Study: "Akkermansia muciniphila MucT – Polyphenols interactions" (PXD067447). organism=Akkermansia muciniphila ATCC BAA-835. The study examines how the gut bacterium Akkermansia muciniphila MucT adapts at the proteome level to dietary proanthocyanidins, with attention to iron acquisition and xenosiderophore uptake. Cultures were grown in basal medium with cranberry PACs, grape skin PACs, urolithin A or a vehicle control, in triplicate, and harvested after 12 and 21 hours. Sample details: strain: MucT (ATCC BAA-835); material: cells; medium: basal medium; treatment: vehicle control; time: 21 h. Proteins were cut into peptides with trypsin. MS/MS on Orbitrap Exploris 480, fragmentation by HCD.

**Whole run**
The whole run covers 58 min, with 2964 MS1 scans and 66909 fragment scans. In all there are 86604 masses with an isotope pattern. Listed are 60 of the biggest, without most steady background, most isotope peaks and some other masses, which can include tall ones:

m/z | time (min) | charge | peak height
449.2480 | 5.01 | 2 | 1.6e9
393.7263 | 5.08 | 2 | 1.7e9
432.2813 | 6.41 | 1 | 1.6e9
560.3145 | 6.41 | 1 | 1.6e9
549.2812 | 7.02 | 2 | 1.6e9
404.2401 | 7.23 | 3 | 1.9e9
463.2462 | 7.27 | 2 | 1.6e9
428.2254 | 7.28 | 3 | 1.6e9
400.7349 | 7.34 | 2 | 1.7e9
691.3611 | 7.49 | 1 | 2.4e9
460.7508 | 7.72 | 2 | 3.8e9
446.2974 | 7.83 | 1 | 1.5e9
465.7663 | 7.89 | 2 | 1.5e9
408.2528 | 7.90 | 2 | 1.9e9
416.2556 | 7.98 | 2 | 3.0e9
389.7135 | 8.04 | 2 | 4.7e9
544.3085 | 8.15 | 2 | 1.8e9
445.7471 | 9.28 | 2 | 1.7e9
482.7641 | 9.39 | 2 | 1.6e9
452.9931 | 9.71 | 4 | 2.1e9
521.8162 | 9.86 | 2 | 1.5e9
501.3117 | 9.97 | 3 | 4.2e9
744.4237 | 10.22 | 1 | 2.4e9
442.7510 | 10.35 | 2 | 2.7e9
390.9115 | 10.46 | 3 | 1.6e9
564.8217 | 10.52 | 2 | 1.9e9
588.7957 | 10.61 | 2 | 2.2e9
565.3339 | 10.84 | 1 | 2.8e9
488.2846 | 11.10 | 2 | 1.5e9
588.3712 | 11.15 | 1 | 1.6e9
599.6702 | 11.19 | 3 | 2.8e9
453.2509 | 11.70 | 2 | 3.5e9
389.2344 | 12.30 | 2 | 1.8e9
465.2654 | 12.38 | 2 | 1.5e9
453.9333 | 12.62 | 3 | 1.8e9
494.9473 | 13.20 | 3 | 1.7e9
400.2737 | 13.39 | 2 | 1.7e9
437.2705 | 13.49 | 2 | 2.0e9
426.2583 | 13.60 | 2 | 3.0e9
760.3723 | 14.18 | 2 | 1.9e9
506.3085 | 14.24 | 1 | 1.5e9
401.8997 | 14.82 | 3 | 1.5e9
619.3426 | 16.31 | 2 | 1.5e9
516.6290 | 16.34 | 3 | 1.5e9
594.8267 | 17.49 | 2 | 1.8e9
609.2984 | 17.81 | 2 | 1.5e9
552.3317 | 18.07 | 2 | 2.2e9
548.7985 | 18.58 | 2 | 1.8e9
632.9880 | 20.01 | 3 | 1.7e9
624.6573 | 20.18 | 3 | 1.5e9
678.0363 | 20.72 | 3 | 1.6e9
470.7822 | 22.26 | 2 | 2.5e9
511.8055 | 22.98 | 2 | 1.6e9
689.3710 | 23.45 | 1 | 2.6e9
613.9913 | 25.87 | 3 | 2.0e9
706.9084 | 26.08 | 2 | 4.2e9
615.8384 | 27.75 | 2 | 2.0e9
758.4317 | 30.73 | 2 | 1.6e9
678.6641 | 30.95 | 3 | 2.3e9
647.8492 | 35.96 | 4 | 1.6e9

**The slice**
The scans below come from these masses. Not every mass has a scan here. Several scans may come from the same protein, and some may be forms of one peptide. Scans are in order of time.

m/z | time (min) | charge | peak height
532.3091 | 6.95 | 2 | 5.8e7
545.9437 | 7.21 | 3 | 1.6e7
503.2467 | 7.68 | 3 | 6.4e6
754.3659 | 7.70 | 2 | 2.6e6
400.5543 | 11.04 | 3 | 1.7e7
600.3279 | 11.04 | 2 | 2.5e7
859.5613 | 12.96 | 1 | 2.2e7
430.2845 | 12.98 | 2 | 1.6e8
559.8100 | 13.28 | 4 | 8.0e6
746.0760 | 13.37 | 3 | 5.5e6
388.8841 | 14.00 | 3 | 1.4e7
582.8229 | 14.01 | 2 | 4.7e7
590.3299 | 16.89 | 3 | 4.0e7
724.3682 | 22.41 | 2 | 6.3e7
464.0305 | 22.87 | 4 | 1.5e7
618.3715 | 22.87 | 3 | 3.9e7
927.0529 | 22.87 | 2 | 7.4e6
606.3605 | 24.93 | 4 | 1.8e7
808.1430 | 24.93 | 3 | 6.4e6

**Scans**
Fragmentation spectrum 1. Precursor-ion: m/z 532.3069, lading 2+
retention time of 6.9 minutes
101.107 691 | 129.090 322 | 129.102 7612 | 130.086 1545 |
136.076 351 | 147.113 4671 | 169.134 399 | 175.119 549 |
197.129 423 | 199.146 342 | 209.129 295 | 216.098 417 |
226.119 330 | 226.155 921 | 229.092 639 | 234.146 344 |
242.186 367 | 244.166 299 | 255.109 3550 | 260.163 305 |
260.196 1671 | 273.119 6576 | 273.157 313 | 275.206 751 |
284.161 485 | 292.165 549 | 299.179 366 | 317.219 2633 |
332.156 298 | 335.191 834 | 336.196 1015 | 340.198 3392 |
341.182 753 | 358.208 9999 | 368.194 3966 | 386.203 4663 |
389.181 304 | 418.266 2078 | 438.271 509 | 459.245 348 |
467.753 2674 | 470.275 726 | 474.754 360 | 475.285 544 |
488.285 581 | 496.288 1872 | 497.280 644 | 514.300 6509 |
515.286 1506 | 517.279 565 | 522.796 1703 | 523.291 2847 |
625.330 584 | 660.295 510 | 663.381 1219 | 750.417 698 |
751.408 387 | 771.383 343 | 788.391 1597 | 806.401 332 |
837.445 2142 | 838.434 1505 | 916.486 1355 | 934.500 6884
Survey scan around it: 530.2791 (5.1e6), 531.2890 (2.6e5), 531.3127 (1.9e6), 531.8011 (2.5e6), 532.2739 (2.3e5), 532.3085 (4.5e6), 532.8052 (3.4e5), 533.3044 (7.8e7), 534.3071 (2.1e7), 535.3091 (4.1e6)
Interpretation: KPSSPQYKK via the M+1 peak
Estimated probability: 0.90
Source protein: ParB-like partition protein (Amuc_0133, B2ULT3)
Peak annotations:
mz,ion
129.10,y1-H2O
934.50,y8
147.11,y1
523.29,parent-NH3^2+
467.75,y8^2+
837.45,y7
522.80,parent-H2O^2+
788.39,b7
130.09,y1-NH3
916.49,b8
663.38,y5
226.16,b2
275.21,y2
750.42,y6
101.11,a1
625.33,b6
517.28,int. PQYK
660.30,int. PSSPQY
438.27,y3
136.08,Y immonium
389.18,int. PQY
209.13,b2-NH3

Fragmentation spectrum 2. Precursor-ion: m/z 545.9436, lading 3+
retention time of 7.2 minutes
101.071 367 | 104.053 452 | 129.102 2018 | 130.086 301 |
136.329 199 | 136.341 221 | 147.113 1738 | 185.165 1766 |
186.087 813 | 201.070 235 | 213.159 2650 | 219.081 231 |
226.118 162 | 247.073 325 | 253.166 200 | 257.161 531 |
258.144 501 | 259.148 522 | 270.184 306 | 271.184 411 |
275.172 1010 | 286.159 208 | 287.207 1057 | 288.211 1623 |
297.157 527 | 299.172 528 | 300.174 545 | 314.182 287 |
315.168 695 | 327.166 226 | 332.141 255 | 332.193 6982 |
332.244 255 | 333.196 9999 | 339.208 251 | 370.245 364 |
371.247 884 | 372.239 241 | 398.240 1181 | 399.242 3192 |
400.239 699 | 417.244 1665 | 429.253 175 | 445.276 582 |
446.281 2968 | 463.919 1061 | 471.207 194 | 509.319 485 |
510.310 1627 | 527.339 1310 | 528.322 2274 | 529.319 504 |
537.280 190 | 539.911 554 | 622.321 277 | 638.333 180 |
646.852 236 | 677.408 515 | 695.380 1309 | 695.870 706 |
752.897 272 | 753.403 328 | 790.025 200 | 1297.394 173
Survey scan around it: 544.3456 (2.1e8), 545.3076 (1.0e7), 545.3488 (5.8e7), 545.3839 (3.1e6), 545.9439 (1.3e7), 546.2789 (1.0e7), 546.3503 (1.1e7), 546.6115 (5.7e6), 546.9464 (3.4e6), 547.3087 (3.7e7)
Interpretation: MDPQTEKEPAPHKK
Estimated probability: 0.90
Source protein: Lipoprotein signal peptidase (lspA, B2UM85)
Peak annotations:
mz,ion
129.10,y1-H2O
147.11,y1
695.38,y12^2+
463.92,y12^3+
677.41,y6
509.32,y4
104.05,M immonium
101.07,Q immonium
753.40,y13^2+ 13C
247.07,b2
130.09,y1-NH3
752.90,y13^2+
339.21,y6^2+
646.85,y11^2+
219.08,a2
471.21,b8-H2O^2+
638.33,y11-NH3^2+

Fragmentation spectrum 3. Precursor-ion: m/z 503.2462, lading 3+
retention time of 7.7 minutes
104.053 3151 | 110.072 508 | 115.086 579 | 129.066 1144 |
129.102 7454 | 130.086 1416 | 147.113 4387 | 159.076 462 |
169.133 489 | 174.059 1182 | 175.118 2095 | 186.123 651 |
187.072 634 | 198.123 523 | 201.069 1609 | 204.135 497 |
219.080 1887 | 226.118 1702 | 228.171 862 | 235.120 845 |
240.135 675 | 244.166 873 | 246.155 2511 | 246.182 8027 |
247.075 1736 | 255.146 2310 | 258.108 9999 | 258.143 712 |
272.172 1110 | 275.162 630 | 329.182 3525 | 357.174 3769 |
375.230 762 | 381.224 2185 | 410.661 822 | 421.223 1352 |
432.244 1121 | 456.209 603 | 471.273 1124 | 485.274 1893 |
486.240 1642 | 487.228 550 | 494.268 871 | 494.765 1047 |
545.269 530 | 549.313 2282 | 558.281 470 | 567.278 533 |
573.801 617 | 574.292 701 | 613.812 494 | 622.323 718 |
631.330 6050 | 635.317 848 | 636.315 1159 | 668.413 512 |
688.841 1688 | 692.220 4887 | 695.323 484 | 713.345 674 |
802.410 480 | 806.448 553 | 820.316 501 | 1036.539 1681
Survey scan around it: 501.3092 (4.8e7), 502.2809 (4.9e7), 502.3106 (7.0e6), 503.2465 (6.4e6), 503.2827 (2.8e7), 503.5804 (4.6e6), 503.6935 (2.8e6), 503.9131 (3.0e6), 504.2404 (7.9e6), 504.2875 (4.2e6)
Relative to scan 2, this peptide measures about 128.09 Da lighter. Shared peaks include scan 2's b2 and y1. Moved by the same mass, divided by the ion's charge: that scan's y4 to 381.22 (y3 here), y6 to 549.31 (y5 here), y6^2+ to 275.16 (y5^2+ here), y12^2+ to 631.33 (y11^2+ here), y12^3+ to 421.22 (y11^3+ here).
Interpretation: MDPQTEKEPAPHK
Estimated probability: 0.99
Source protein: Lipoprotein signal peptidase (lspA, B2UM85)
Peak annotations:
mz,ion
129.10,y1-H2O
631.33,y11^2+
147.11,y1
104.05,M immonium
549.31,y5
381.22,y3
219.08,a2
247.08,b2
688.84,y12^2+
1036.54,y9
130.09,y1-NH3
421.22,y11^3+
622.32,y11-H2O^2+
574.29,y10-NH3^2+
713.35,int. PQTEKE
275.16,y5^2+
573.80,y10-H2O^2+
456.21,int. PQTE
806.45,y7
110.07,H immonium

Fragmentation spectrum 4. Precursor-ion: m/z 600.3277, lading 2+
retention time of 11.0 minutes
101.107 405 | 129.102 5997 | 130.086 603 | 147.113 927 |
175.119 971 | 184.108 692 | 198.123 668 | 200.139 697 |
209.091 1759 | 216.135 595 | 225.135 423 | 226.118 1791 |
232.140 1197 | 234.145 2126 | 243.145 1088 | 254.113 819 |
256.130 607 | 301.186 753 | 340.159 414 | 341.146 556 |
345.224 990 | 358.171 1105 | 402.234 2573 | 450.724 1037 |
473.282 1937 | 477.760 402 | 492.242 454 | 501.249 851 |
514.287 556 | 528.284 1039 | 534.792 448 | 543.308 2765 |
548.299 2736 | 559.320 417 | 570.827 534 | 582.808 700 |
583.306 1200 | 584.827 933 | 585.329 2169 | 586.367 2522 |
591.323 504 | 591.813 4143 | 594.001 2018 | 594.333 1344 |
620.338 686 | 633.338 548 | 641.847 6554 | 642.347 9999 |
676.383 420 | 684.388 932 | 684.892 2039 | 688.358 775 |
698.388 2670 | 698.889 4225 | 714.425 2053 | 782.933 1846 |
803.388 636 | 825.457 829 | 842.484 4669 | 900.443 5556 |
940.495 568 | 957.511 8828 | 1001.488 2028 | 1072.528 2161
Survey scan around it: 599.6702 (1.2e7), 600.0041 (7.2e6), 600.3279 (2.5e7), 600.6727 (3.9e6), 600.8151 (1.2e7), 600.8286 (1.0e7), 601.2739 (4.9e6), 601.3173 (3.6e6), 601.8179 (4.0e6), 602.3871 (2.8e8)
Interpretation: NKDQQIQLGR
Estimated probability: 0.99
Source protein: ParB-like partition protein (Amuc_0133, B2ULT3)
Peak annotations:
mz,ion
957.51,y8
842.48,y7
591.81,parent-NH3^2+
543.31,y9^2+
586.37,y5
714.43,y6
473.28,y4
226.12,b2-NH3
232.14,y2
358.17,b3
243.15,b2
345.22,y3
175.12,y1
825.46,y7-NH3
341.15,b3-NH3
591.32,parent-H2O^2+
534.79,y9-NH3^2+
225.14,b2-H2O
340.16,b3-H2O
101.11,K immonium
Looks chimeric with: KATPDELEAAR (2+), giving b2 200.14, b3 301.19, y5 559.32, y6 688.36, y7 803.39, y8 900.44, y9 1001.49, y10 1072.53

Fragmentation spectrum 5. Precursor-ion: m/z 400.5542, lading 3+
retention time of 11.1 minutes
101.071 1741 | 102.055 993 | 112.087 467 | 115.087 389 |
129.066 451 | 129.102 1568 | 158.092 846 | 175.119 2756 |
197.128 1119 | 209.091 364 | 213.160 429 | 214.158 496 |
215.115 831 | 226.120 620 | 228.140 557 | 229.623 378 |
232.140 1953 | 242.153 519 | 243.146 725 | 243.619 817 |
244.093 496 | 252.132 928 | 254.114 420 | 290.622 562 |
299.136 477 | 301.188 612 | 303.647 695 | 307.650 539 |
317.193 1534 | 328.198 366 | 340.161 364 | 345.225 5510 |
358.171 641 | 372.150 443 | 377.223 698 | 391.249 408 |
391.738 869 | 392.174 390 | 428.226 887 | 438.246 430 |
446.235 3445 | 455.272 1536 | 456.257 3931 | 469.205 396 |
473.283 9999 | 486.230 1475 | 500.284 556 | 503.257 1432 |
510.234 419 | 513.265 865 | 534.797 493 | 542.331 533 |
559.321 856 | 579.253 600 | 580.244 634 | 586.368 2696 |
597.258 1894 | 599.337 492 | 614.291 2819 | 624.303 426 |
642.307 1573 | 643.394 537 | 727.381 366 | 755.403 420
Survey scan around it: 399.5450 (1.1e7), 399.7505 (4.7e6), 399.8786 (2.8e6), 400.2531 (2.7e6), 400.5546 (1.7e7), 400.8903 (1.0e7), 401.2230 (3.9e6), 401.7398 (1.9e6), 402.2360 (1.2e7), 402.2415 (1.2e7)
Same neutral mass as scan 4, in a different charge state and at about the same time. Shared peaks include scan 4's b2, b3, y1, y2, y3, y4 and y5.
Interpretation: NKDQQIQLGR
Estimated probability: 0.99
Source protein: ParB-like partition protein (Amuc_0133, B2ULT3)
Peak annotations:
mz,ion
473.28,y4
345.23,y3
456.26,y4-NH3
614.29,b5
175.12,y1
586.37,y5
232.14,y2
597.26,b5-NH3
101.07,Q immonium
455.27,y4-H2O
486.23,b4
428.23,b7^2+
513.27,b9^2+
158.09,y1-NH3
215.12,y2-NH3
243.62,b4^2+
243.15,b2
358.17,b3
226.12,b2-NH3
307.65,b5^2+
244.09,int. DQ
534.80,y9-NH3^2+
299.14,b5-NH3^2+
112.09,R-NH3 immonium
372.15,int. DQQ
469.21,b4-NH3
727.38,b6
328.20,y3-NH3
340.16,b3-H2O
Looks chimeric with: KATPDELEAAR (3+), giving b3 301.19, y3 317.19, y4 446.24, y5 559.32, b6 642.31

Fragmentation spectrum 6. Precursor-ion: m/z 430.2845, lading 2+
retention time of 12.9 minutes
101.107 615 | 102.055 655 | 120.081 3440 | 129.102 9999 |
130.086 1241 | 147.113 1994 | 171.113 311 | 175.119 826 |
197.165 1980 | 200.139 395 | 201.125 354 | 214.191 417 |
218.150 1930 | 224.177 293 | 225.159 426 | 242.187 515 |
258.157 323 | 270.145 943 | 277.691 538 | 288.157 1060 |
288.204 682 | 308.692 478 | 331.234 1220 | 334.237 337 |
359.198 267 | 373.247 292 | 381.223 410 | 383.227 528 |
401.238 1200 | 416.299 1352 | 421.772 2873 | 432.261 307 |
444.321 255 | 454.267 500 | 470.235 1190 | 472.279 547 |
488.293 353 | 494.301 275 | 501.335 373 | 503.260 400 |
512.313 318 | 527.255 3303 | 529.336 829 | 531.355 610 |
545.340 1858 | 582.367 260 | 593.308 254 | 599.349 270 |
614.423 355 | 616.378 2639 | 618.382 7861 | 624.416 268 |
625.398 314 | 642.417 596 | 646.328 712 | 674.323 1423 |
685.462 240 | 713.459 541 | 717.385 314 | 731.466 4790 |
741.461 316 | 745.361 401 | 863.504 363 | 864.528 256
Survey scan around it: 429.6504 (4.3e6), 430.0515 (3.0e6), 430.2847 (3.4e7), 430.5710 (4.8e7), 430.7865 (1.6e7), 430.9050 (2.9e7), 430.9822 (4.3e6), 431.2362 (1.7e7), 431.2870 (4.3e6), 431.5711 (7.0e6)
Interpretation: KISSILAK
Estimated probability: 0.99
Source protein: ParB-like partition protein (Amuc_0133, B2ULT3)
Peak annotations:
mz,ion
129.10,y1-H2O
618.38,y6
731.47,y7
421.77,parent-NH3^2+
147.11,y1
218.15,y2
130.09,y1-NH3
331.23,y3
401.24,int. ISSI
288.16,int. ISS
270.15,int. ISS-H2O
529.34,b5
101.11,a1
531.36,y5
642.42,b6
713.46,b7
242.19,b2
225.16,b2-NH3
214.19,a2
200.14,y2-H2O
614.42,a6
201.13,y2-NH3
512.31,b5-NH3
625.40,b6-NH3
224.18,b2-H2O
624.42,b6-H2O
444.32,y4
685.46,a7
Looks chimeric with: RTPDGFAEKIR (3+), giving y1 175.12, b2 258.16, y2 288.20, y3 416.30, b4 470.24, b5 527.26, y4 545.34, y5 616.38, b6 674.32, b7 745.36

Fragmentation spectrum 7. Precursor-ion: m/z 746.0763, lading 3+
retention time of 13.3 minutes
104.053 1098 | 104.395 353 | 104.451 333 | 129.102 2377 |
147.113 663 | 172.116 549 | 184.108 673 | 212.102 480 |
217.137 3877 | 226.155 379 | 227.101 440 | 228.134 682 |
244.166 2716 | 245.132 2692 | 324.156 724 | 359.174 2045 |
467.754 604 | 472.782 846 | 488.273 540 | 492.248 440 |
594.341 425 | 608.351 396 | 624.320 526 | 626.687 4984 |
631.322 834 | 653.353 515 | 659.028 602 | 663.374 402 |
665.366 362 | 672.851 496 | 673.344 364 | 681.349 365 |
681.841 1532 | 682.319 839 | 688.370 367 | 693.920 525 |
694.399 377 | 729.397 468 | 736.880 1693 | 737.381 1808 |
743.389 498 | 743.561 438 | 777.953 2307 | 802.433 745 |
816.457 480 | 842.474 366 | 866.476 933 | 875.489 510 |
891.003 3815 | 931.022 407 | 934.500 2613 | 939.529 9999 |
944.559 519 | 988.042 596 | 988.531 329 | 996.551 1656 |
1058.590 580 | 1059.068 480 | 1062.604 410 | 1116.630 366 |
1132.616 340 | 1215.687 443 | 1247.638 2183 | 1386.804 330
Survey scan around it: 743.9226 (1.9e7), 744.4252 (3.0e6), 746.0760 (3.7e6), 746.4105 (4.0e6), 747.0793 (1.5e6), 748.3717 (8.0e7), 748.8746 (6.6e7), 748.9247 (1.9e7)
Interpretation: MLNPPEPAPVKKPSSPQYKK
Estimated probability: 0.99
Source protein: ParB-like partition protein (Amuc_0133, B2ULT3)
Peak annotations:
mz,ion
939.53,y17^2+
626.69,y17^3+
217.14,a2
891.00,y16^2+
245.13,b2
934.50,y8
129.10,y1-H2O
777.95,y14^2+
359.17,b3
996.55,y18^2+
104.05,M immonium
682.32,b6
324.16,int. PPE
228.13,int. LN
184.11,int. NP-CO
147.11,y1
467.75,y8^2+
988.04,y18-NH3^2+
212.10,int. NP
227.10,int. PE
492.25,int. PPEPA
1062.60,y9
931.02,y17-NH3^2+
226.16,int. KP
842.47,y15^2+
1386.80,y12

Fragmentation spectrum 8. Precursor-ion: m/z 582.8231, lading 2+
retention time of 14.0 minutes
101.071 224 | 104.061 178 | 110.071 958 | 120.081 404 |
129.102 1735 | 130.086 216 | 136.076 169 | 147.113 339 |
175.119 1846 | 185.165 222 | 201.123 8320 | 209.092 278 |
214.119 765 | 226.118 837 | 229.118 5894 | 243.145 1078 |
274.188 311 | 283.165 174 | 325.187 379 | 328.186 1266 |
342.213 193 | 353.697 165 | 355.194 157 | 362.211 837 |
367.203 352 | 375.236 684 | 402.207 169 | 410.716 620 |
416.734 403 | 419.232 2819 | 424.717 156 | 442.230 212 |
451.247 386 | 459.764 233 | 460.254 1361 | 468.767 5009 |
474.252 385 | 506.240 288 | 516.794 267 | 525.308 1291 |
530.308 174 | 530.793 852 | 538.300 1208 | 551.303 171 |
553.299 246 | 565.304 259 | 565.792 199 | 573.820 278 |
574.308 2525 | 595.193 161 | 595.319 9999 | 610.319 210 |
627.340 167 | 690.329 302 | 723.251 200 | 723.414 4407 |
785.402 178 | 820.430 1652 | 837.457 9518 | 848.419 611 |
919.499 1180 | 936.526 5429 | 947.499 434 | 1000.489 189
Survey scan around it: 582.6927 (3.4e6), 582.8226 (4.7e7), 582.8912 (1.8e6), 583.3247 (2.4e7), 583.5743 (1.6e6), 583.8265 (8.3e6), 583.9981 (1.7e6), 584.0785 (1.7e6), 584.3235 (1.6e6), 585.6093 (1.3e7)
Interpretation: DIVNKGYTVR
Estimated probability: 0.99
Source protein: ParB-like partition protein (Amuc_0133, B2ULT3)
Peak annotations:
mz,ion
595.32,y5
837.46,y7
201.12,a2
229.12,b2
936.53,y8
468.77,y8^2+
723.41,y6
419.23,y7^2+
574.31,parent-NH3^2+
175.12,y1
820.43,y7-NH3
460.25,y8-NH3^2+
525.31,y9^2+
328.19,b3
538.30,y4
919.50,y8-NH3
243.15,int. NK
362.21,y6^2+
214.12,int. VN
375.24,y3
410.72,y7-NH3^2+
274.19,y2
573.82,parent-H2O^2+
516.79,y9-NH3^2+
553.30,b5-NH3
459.76,y8-H2O^2+
442.23,b4
610.32,b6-NH3
342.21,int. VNK
136.08,Y immonium
627.34,b6
353.70,y6-NH3^2+

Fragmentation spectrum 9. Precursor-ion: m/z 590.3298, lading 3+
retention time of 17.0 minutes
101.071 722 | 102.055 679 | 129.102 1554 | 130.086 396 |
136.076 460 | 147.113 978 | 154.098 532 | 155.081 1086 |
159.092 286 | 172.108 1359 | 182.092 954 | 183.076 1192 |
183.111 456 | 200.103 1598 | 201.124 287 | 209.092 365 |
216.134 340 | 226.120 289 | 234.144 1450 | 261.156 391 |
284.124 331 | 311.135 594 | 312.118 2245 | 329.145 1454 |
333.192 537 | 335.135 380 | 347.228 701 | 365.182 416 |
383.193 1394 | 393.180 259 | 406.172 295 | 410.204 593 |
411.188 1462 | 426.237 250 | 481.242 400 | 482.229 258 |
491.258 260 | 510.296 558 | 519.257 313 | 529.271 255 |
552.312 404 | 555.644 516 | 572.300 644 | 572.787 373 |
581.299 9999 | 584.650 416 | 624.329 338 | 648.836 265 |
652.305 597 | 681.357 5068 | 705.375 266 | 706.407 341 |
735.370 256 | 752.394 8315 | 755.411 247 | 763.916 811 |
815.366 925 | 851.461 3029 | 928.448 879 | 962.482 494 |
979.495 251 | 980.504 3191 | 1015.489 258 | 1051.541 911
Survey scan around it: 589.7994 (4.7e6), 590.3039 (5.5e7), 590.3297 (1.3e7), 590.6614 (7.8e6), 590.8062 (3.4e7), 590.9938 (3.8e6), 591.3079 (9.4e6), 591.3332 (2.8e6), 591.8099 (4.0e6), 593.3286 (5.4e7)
Interpretation: NKDQQIQLGRDIVNK
Estimated probability: 0.90
Source protein: ParB-like partition protein (Amuc_0133, B2ULT3)
Peak annotations:
mz,ion
129.10,y1-H2O
147.11,y1
763.92,y13^2+
101.07,Q immonium
584.65,parent-NH3^3+
552.31,y14^3+
130.09,y1-NH3
261.16,y2
706.41,y12^2+
226.12,b2-NH3
705.38,b12^2+
648.84,b11^2+
Looks chimeric with: QAEVAGNYLSK (2+), giving b2 200.10, y2 234.14, b3 329.15, y3 347.23, y6 681.36, y7 752.39, y8 851.46, y9 980.50, y10 1051.54

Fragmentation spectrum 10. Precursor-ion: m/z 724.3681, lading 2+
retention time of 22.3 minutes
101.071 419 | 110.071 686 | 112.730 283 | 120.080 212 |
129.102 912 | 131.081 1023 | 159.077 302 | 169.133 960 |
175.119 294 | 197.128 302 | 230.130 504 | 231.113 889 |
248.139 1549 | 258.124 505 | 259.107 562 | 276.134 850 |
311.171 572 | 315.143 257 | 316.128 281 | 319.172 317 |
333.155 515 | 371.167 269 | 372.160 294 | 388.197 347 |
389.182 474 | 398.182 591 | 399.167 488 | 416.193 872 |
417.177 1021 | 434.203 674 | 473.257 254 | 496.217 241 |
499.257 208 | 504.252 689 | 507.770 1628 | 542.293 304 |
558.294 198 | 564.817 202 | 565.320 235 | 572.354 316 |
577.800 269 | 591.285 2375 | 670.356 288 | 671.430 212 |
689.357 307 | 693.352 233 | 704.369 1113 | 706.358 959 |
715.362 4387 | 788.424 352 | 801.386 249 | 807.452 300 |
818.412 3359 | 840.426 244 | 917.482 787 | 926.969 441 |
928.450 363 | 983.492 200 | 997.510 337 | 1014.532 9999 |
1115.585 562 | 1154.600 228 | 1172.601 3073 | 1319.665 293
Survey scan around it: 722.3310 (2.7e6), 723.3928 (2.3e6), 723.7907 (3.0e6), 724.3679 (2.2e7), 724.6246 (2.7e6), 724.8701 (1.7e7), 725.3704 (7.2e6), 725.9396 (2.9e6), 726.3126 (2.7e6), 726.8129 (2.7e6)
Interpretation: QFGTPVNISGQGSR
Estimated probability: 0.99
Source protein: ParB-like partition protein (Amuc_0133, B2ULT3)
Peak annotations:
mz,ion
1014.53,y10
715.36,parent-H2O^2+
818.41,y8
1172.60,y12
591.29,y6
507.77,y10^2+
248.14,a2
704.37,y7
131.08,int. GT-CO
417.18,b4-NH3
169.13,int. PV-CO
416.19,b4-H2O
276.13,b2
917.48,y9
504.25,y5
434.20,b4
311.17,int. PVN
1115.59,y11
259.11,b2-NH3
333.16,b3
258.12,b2-H2O
101.07,a1
997.51,y10-NH3
319.17,y3
159.08,int. GT
197.13,int. PV
175.12,y1
1319.67,y13
316.13,b3-NH3
577.80,y12-H2O^2+
315.14,b3-H2O
801.39,y8-NH3
840.43,b8-NH3
1154.60,y12-H2O
120.08,F immonium
499.26,y10-NH3^2+
983.49,b10-H2O
558.29,y11^2+

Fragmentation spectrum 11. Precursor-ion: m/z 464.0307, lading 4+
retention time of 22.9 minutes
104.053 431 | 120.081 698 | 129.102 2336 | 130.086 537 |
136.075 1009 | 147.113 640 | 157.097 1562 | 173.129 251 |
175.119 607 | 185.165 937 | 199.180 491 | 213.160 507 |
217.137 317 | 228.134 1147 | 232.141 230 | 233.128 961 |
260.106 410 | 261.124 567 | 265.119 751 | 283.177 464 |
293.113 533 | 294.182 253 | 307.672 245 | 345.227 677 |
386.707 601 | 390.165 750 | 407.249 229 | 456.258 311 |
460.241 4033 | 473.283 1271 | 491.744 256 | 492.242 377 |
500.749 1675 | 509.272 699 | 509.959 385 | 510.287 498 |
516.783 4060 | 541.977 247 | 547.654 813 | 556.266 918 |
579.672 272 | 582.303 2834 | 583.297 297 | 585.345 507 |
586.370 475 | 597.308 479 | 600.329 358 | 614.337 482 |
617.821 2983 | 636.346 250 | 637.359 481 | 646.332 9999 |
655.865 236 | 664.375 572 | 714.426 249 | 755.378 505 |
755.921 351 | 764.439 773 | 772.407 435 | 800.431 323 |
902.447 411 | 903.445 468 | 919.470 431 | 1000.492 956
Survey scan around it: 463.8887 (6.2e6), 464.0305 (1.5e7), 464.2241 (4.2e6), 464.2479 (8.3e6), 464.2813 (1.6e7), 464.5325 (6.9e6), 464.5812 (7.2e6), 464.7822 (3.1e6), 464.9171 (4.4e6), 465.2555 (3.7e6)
Relative to scan 4, this peptide measures about 653.45 Da heavier. Shared peaks include that scan's y1, y2, y3, y4, y5 and y6.
Interpretation: VLLSLKNKDQQIQLGR
Estimated probability: 0.99
Source protein: ParB-like partition protein (Amuc_0133, B2ULT3)
Peak annotations:
mz,ion
473.28,y4
185.17,a2
547.65,y14^3+
764.44,y13^2+
345.23,y3
175.12,y1
664.38,y11^2+
585.35,y15^3+
213.16,b2
586.37,y5
509.96,y13^3+
600.33,y10^2+
755.92,y13-NH3^2+
456.26,y4-NH3
714.43,y6
655.87,y11-NH3^2+
232.14,y2
Looks chimeric with: VGAMIFSAPGRER (3+), giving b2 157.10, b3 228.13, y5 614.34, y7 772.41, y8 919.47

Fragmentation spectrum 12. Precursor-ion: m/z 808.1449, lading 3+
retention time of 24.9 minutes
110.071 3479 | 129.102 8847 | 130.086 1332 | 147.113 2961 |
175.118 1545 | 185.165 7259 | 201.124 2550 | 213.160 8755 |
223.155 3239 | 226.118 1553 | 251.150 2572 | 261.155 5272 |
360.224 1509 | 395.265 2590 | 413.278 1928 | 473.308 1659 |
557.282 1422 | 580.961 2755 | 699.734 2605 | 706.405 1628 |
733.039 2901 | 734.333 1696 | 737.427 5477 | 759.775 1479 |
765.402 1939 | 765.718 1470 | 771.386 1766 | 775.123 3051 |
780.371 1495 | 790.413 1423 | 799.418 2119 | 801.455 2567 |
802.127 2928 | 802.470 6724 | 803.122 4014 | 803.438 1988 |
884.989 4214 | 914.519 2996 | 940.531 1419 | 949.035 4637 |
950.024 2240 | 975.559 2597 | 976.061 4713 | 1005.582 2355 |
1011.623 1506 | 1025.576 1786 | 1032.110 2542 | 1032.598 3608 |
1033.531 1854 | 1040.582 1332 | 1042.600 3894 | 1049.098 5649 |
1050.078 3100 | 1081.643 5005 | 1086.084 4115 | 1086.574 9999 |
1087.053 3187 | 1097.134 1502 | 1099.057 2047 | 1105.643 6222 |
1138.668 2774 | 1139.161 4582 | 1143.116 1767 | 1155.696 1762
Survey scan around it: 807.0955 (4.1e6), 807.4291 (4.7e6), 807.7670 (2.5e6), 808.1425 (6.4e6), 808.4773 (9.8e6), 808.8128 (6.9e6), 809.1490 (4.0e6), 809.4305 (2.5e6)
Compared with scan 11, this peptide measures about 569.32 Da heavier. The peaks in common include that scan's b2. Shifted by that mass, divided by the ion's charge: scan 11's y2 to 801.46 (y7 here), y4 to 1042.60 (y9 here), y5 to 1155.70 (y10 here), y10^2+ to 884.99 (y15^2+ here), y11^2+ to 949.04 (y16^2+ here).
Interpretation: VLLSLKNKDQQIQLGRDIVNK
Estimated probability: 0.99
Source protein: ParB-like partition protein (Amuc_0133, B2ULT3)
Peak annotations:
mz,ion
129.10,y1-H2O
213.16,b2
185.17,a2
802.47,parent-NH3^3+
1105.64,y19^2+
1049.10,y18^2+
737.43,y19^3+
261.16,y2
1081.64,b19^2+
976.06,b17^2+ 13C
949.04,y16^2+
1139.16,b20^2+ 13C
884.99,y15^2+
1042.60,y9
775.12,y20^3+
147.11,y1
802.13,parent-H2O^3+
1138.67,b20^2+
699.73,y18^3+
975.56,b17^2+
395.27,b4-H2O
801.46,y7
201.12,int. LS
1032.11,b18^2+
1005.58,y17^2+
413.28,b4
1025.58,y9-NH3
1155.70,y10
473.31,y4
706.41,y12^2+
360.22,y3
1011.62,b9
1097.13,y19-NH3^2+
940.53,y16-NH3^2+
1040.58,y18-NH3^2+
130.09,y1-NH3

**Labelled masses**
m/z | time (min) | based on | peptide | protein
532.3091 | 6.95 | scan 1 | KPSSPQYKK via the M+1 peak | ParB-like partition protein (B2ULT3)
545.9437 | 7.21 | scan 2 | MDPQTEKEPAPHKK | lspA
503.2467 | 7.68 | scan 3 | MDPQTEKEPAPHK | lspA
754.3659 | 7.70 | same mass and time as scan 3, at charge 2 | MDPQTEKEPAPHK | lspA
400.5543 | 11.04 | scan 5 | NKDQQIQLGR | ParB-like partition protein (B2ULT3)
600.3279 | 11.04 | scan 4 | NKDQQIQLGR | ParB-like partition protein (B2ULT3)
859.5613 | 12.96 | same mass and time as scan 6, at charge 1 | KISSILAK | ParB-like partition protein (B2ULT3)
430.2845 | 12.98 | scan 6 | KISSILAK | ParB-like partition protein (B2ULT3)
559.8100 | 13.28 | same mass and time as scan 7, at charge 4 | MLNPPEPAPVKKPSSPQYKK | ParB-like partition protein (B2ULT3)
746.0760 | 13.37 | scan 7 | MLNPPEPAPVKKPSSPQYKK | ParB-like partition protein (B2ULT3)
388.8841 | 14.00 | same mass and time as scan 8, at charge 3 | DIVNKGYTVR | ParB-like partition protein (B2ULT3)
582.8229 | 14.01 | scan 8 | DIVNKGYTVR | ParB-like partition protein (B2ULT3)
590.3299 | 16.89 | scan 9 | NKDQQIQLGRDIVNK | ParB-like partition protein (B2ULT3)
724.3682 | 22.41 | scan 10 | QFGTPVNISGQGSR | ParB-like partition protein (B2ULT3)
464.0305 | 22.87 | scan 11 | VLLSLKNKDQQIQLGR | ParB-like partition protein (B2ULT3)
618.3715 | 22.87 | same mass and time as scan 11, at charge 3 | VLLSLKNKDQQIQLGR | ParB-like partition protein (B2ULT3)
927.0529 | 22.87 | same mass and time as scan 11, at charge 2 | VLLSLKNKDQQIQLGR | ParB-like partition protein (B2ULT3)
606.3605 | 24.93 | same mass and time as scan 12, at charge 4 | VLLSLKNKDQQIQLGRDIVNK | ParB-like partition protein (B2ULT3)
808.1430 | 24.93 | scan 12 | VLLSLKNKDQQIQLGRDIVNK | ParB-like partition protein (B2ULT3)

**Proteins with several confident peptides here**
- Scans 1, 4, 5, 6, 7, 8, 9, 10, 11 and 12: 9 peptides of ParB-like partition protein (Amuc_0133, B2ULT3). These scans cover residues 191-216 and 225-265 of its 294 residues.
- Scans 2 and 3: 2 peptides of Lipoprotein signal peptidase (lspA, B2UM85). These scans cover residues 1-14 of its 257 residues.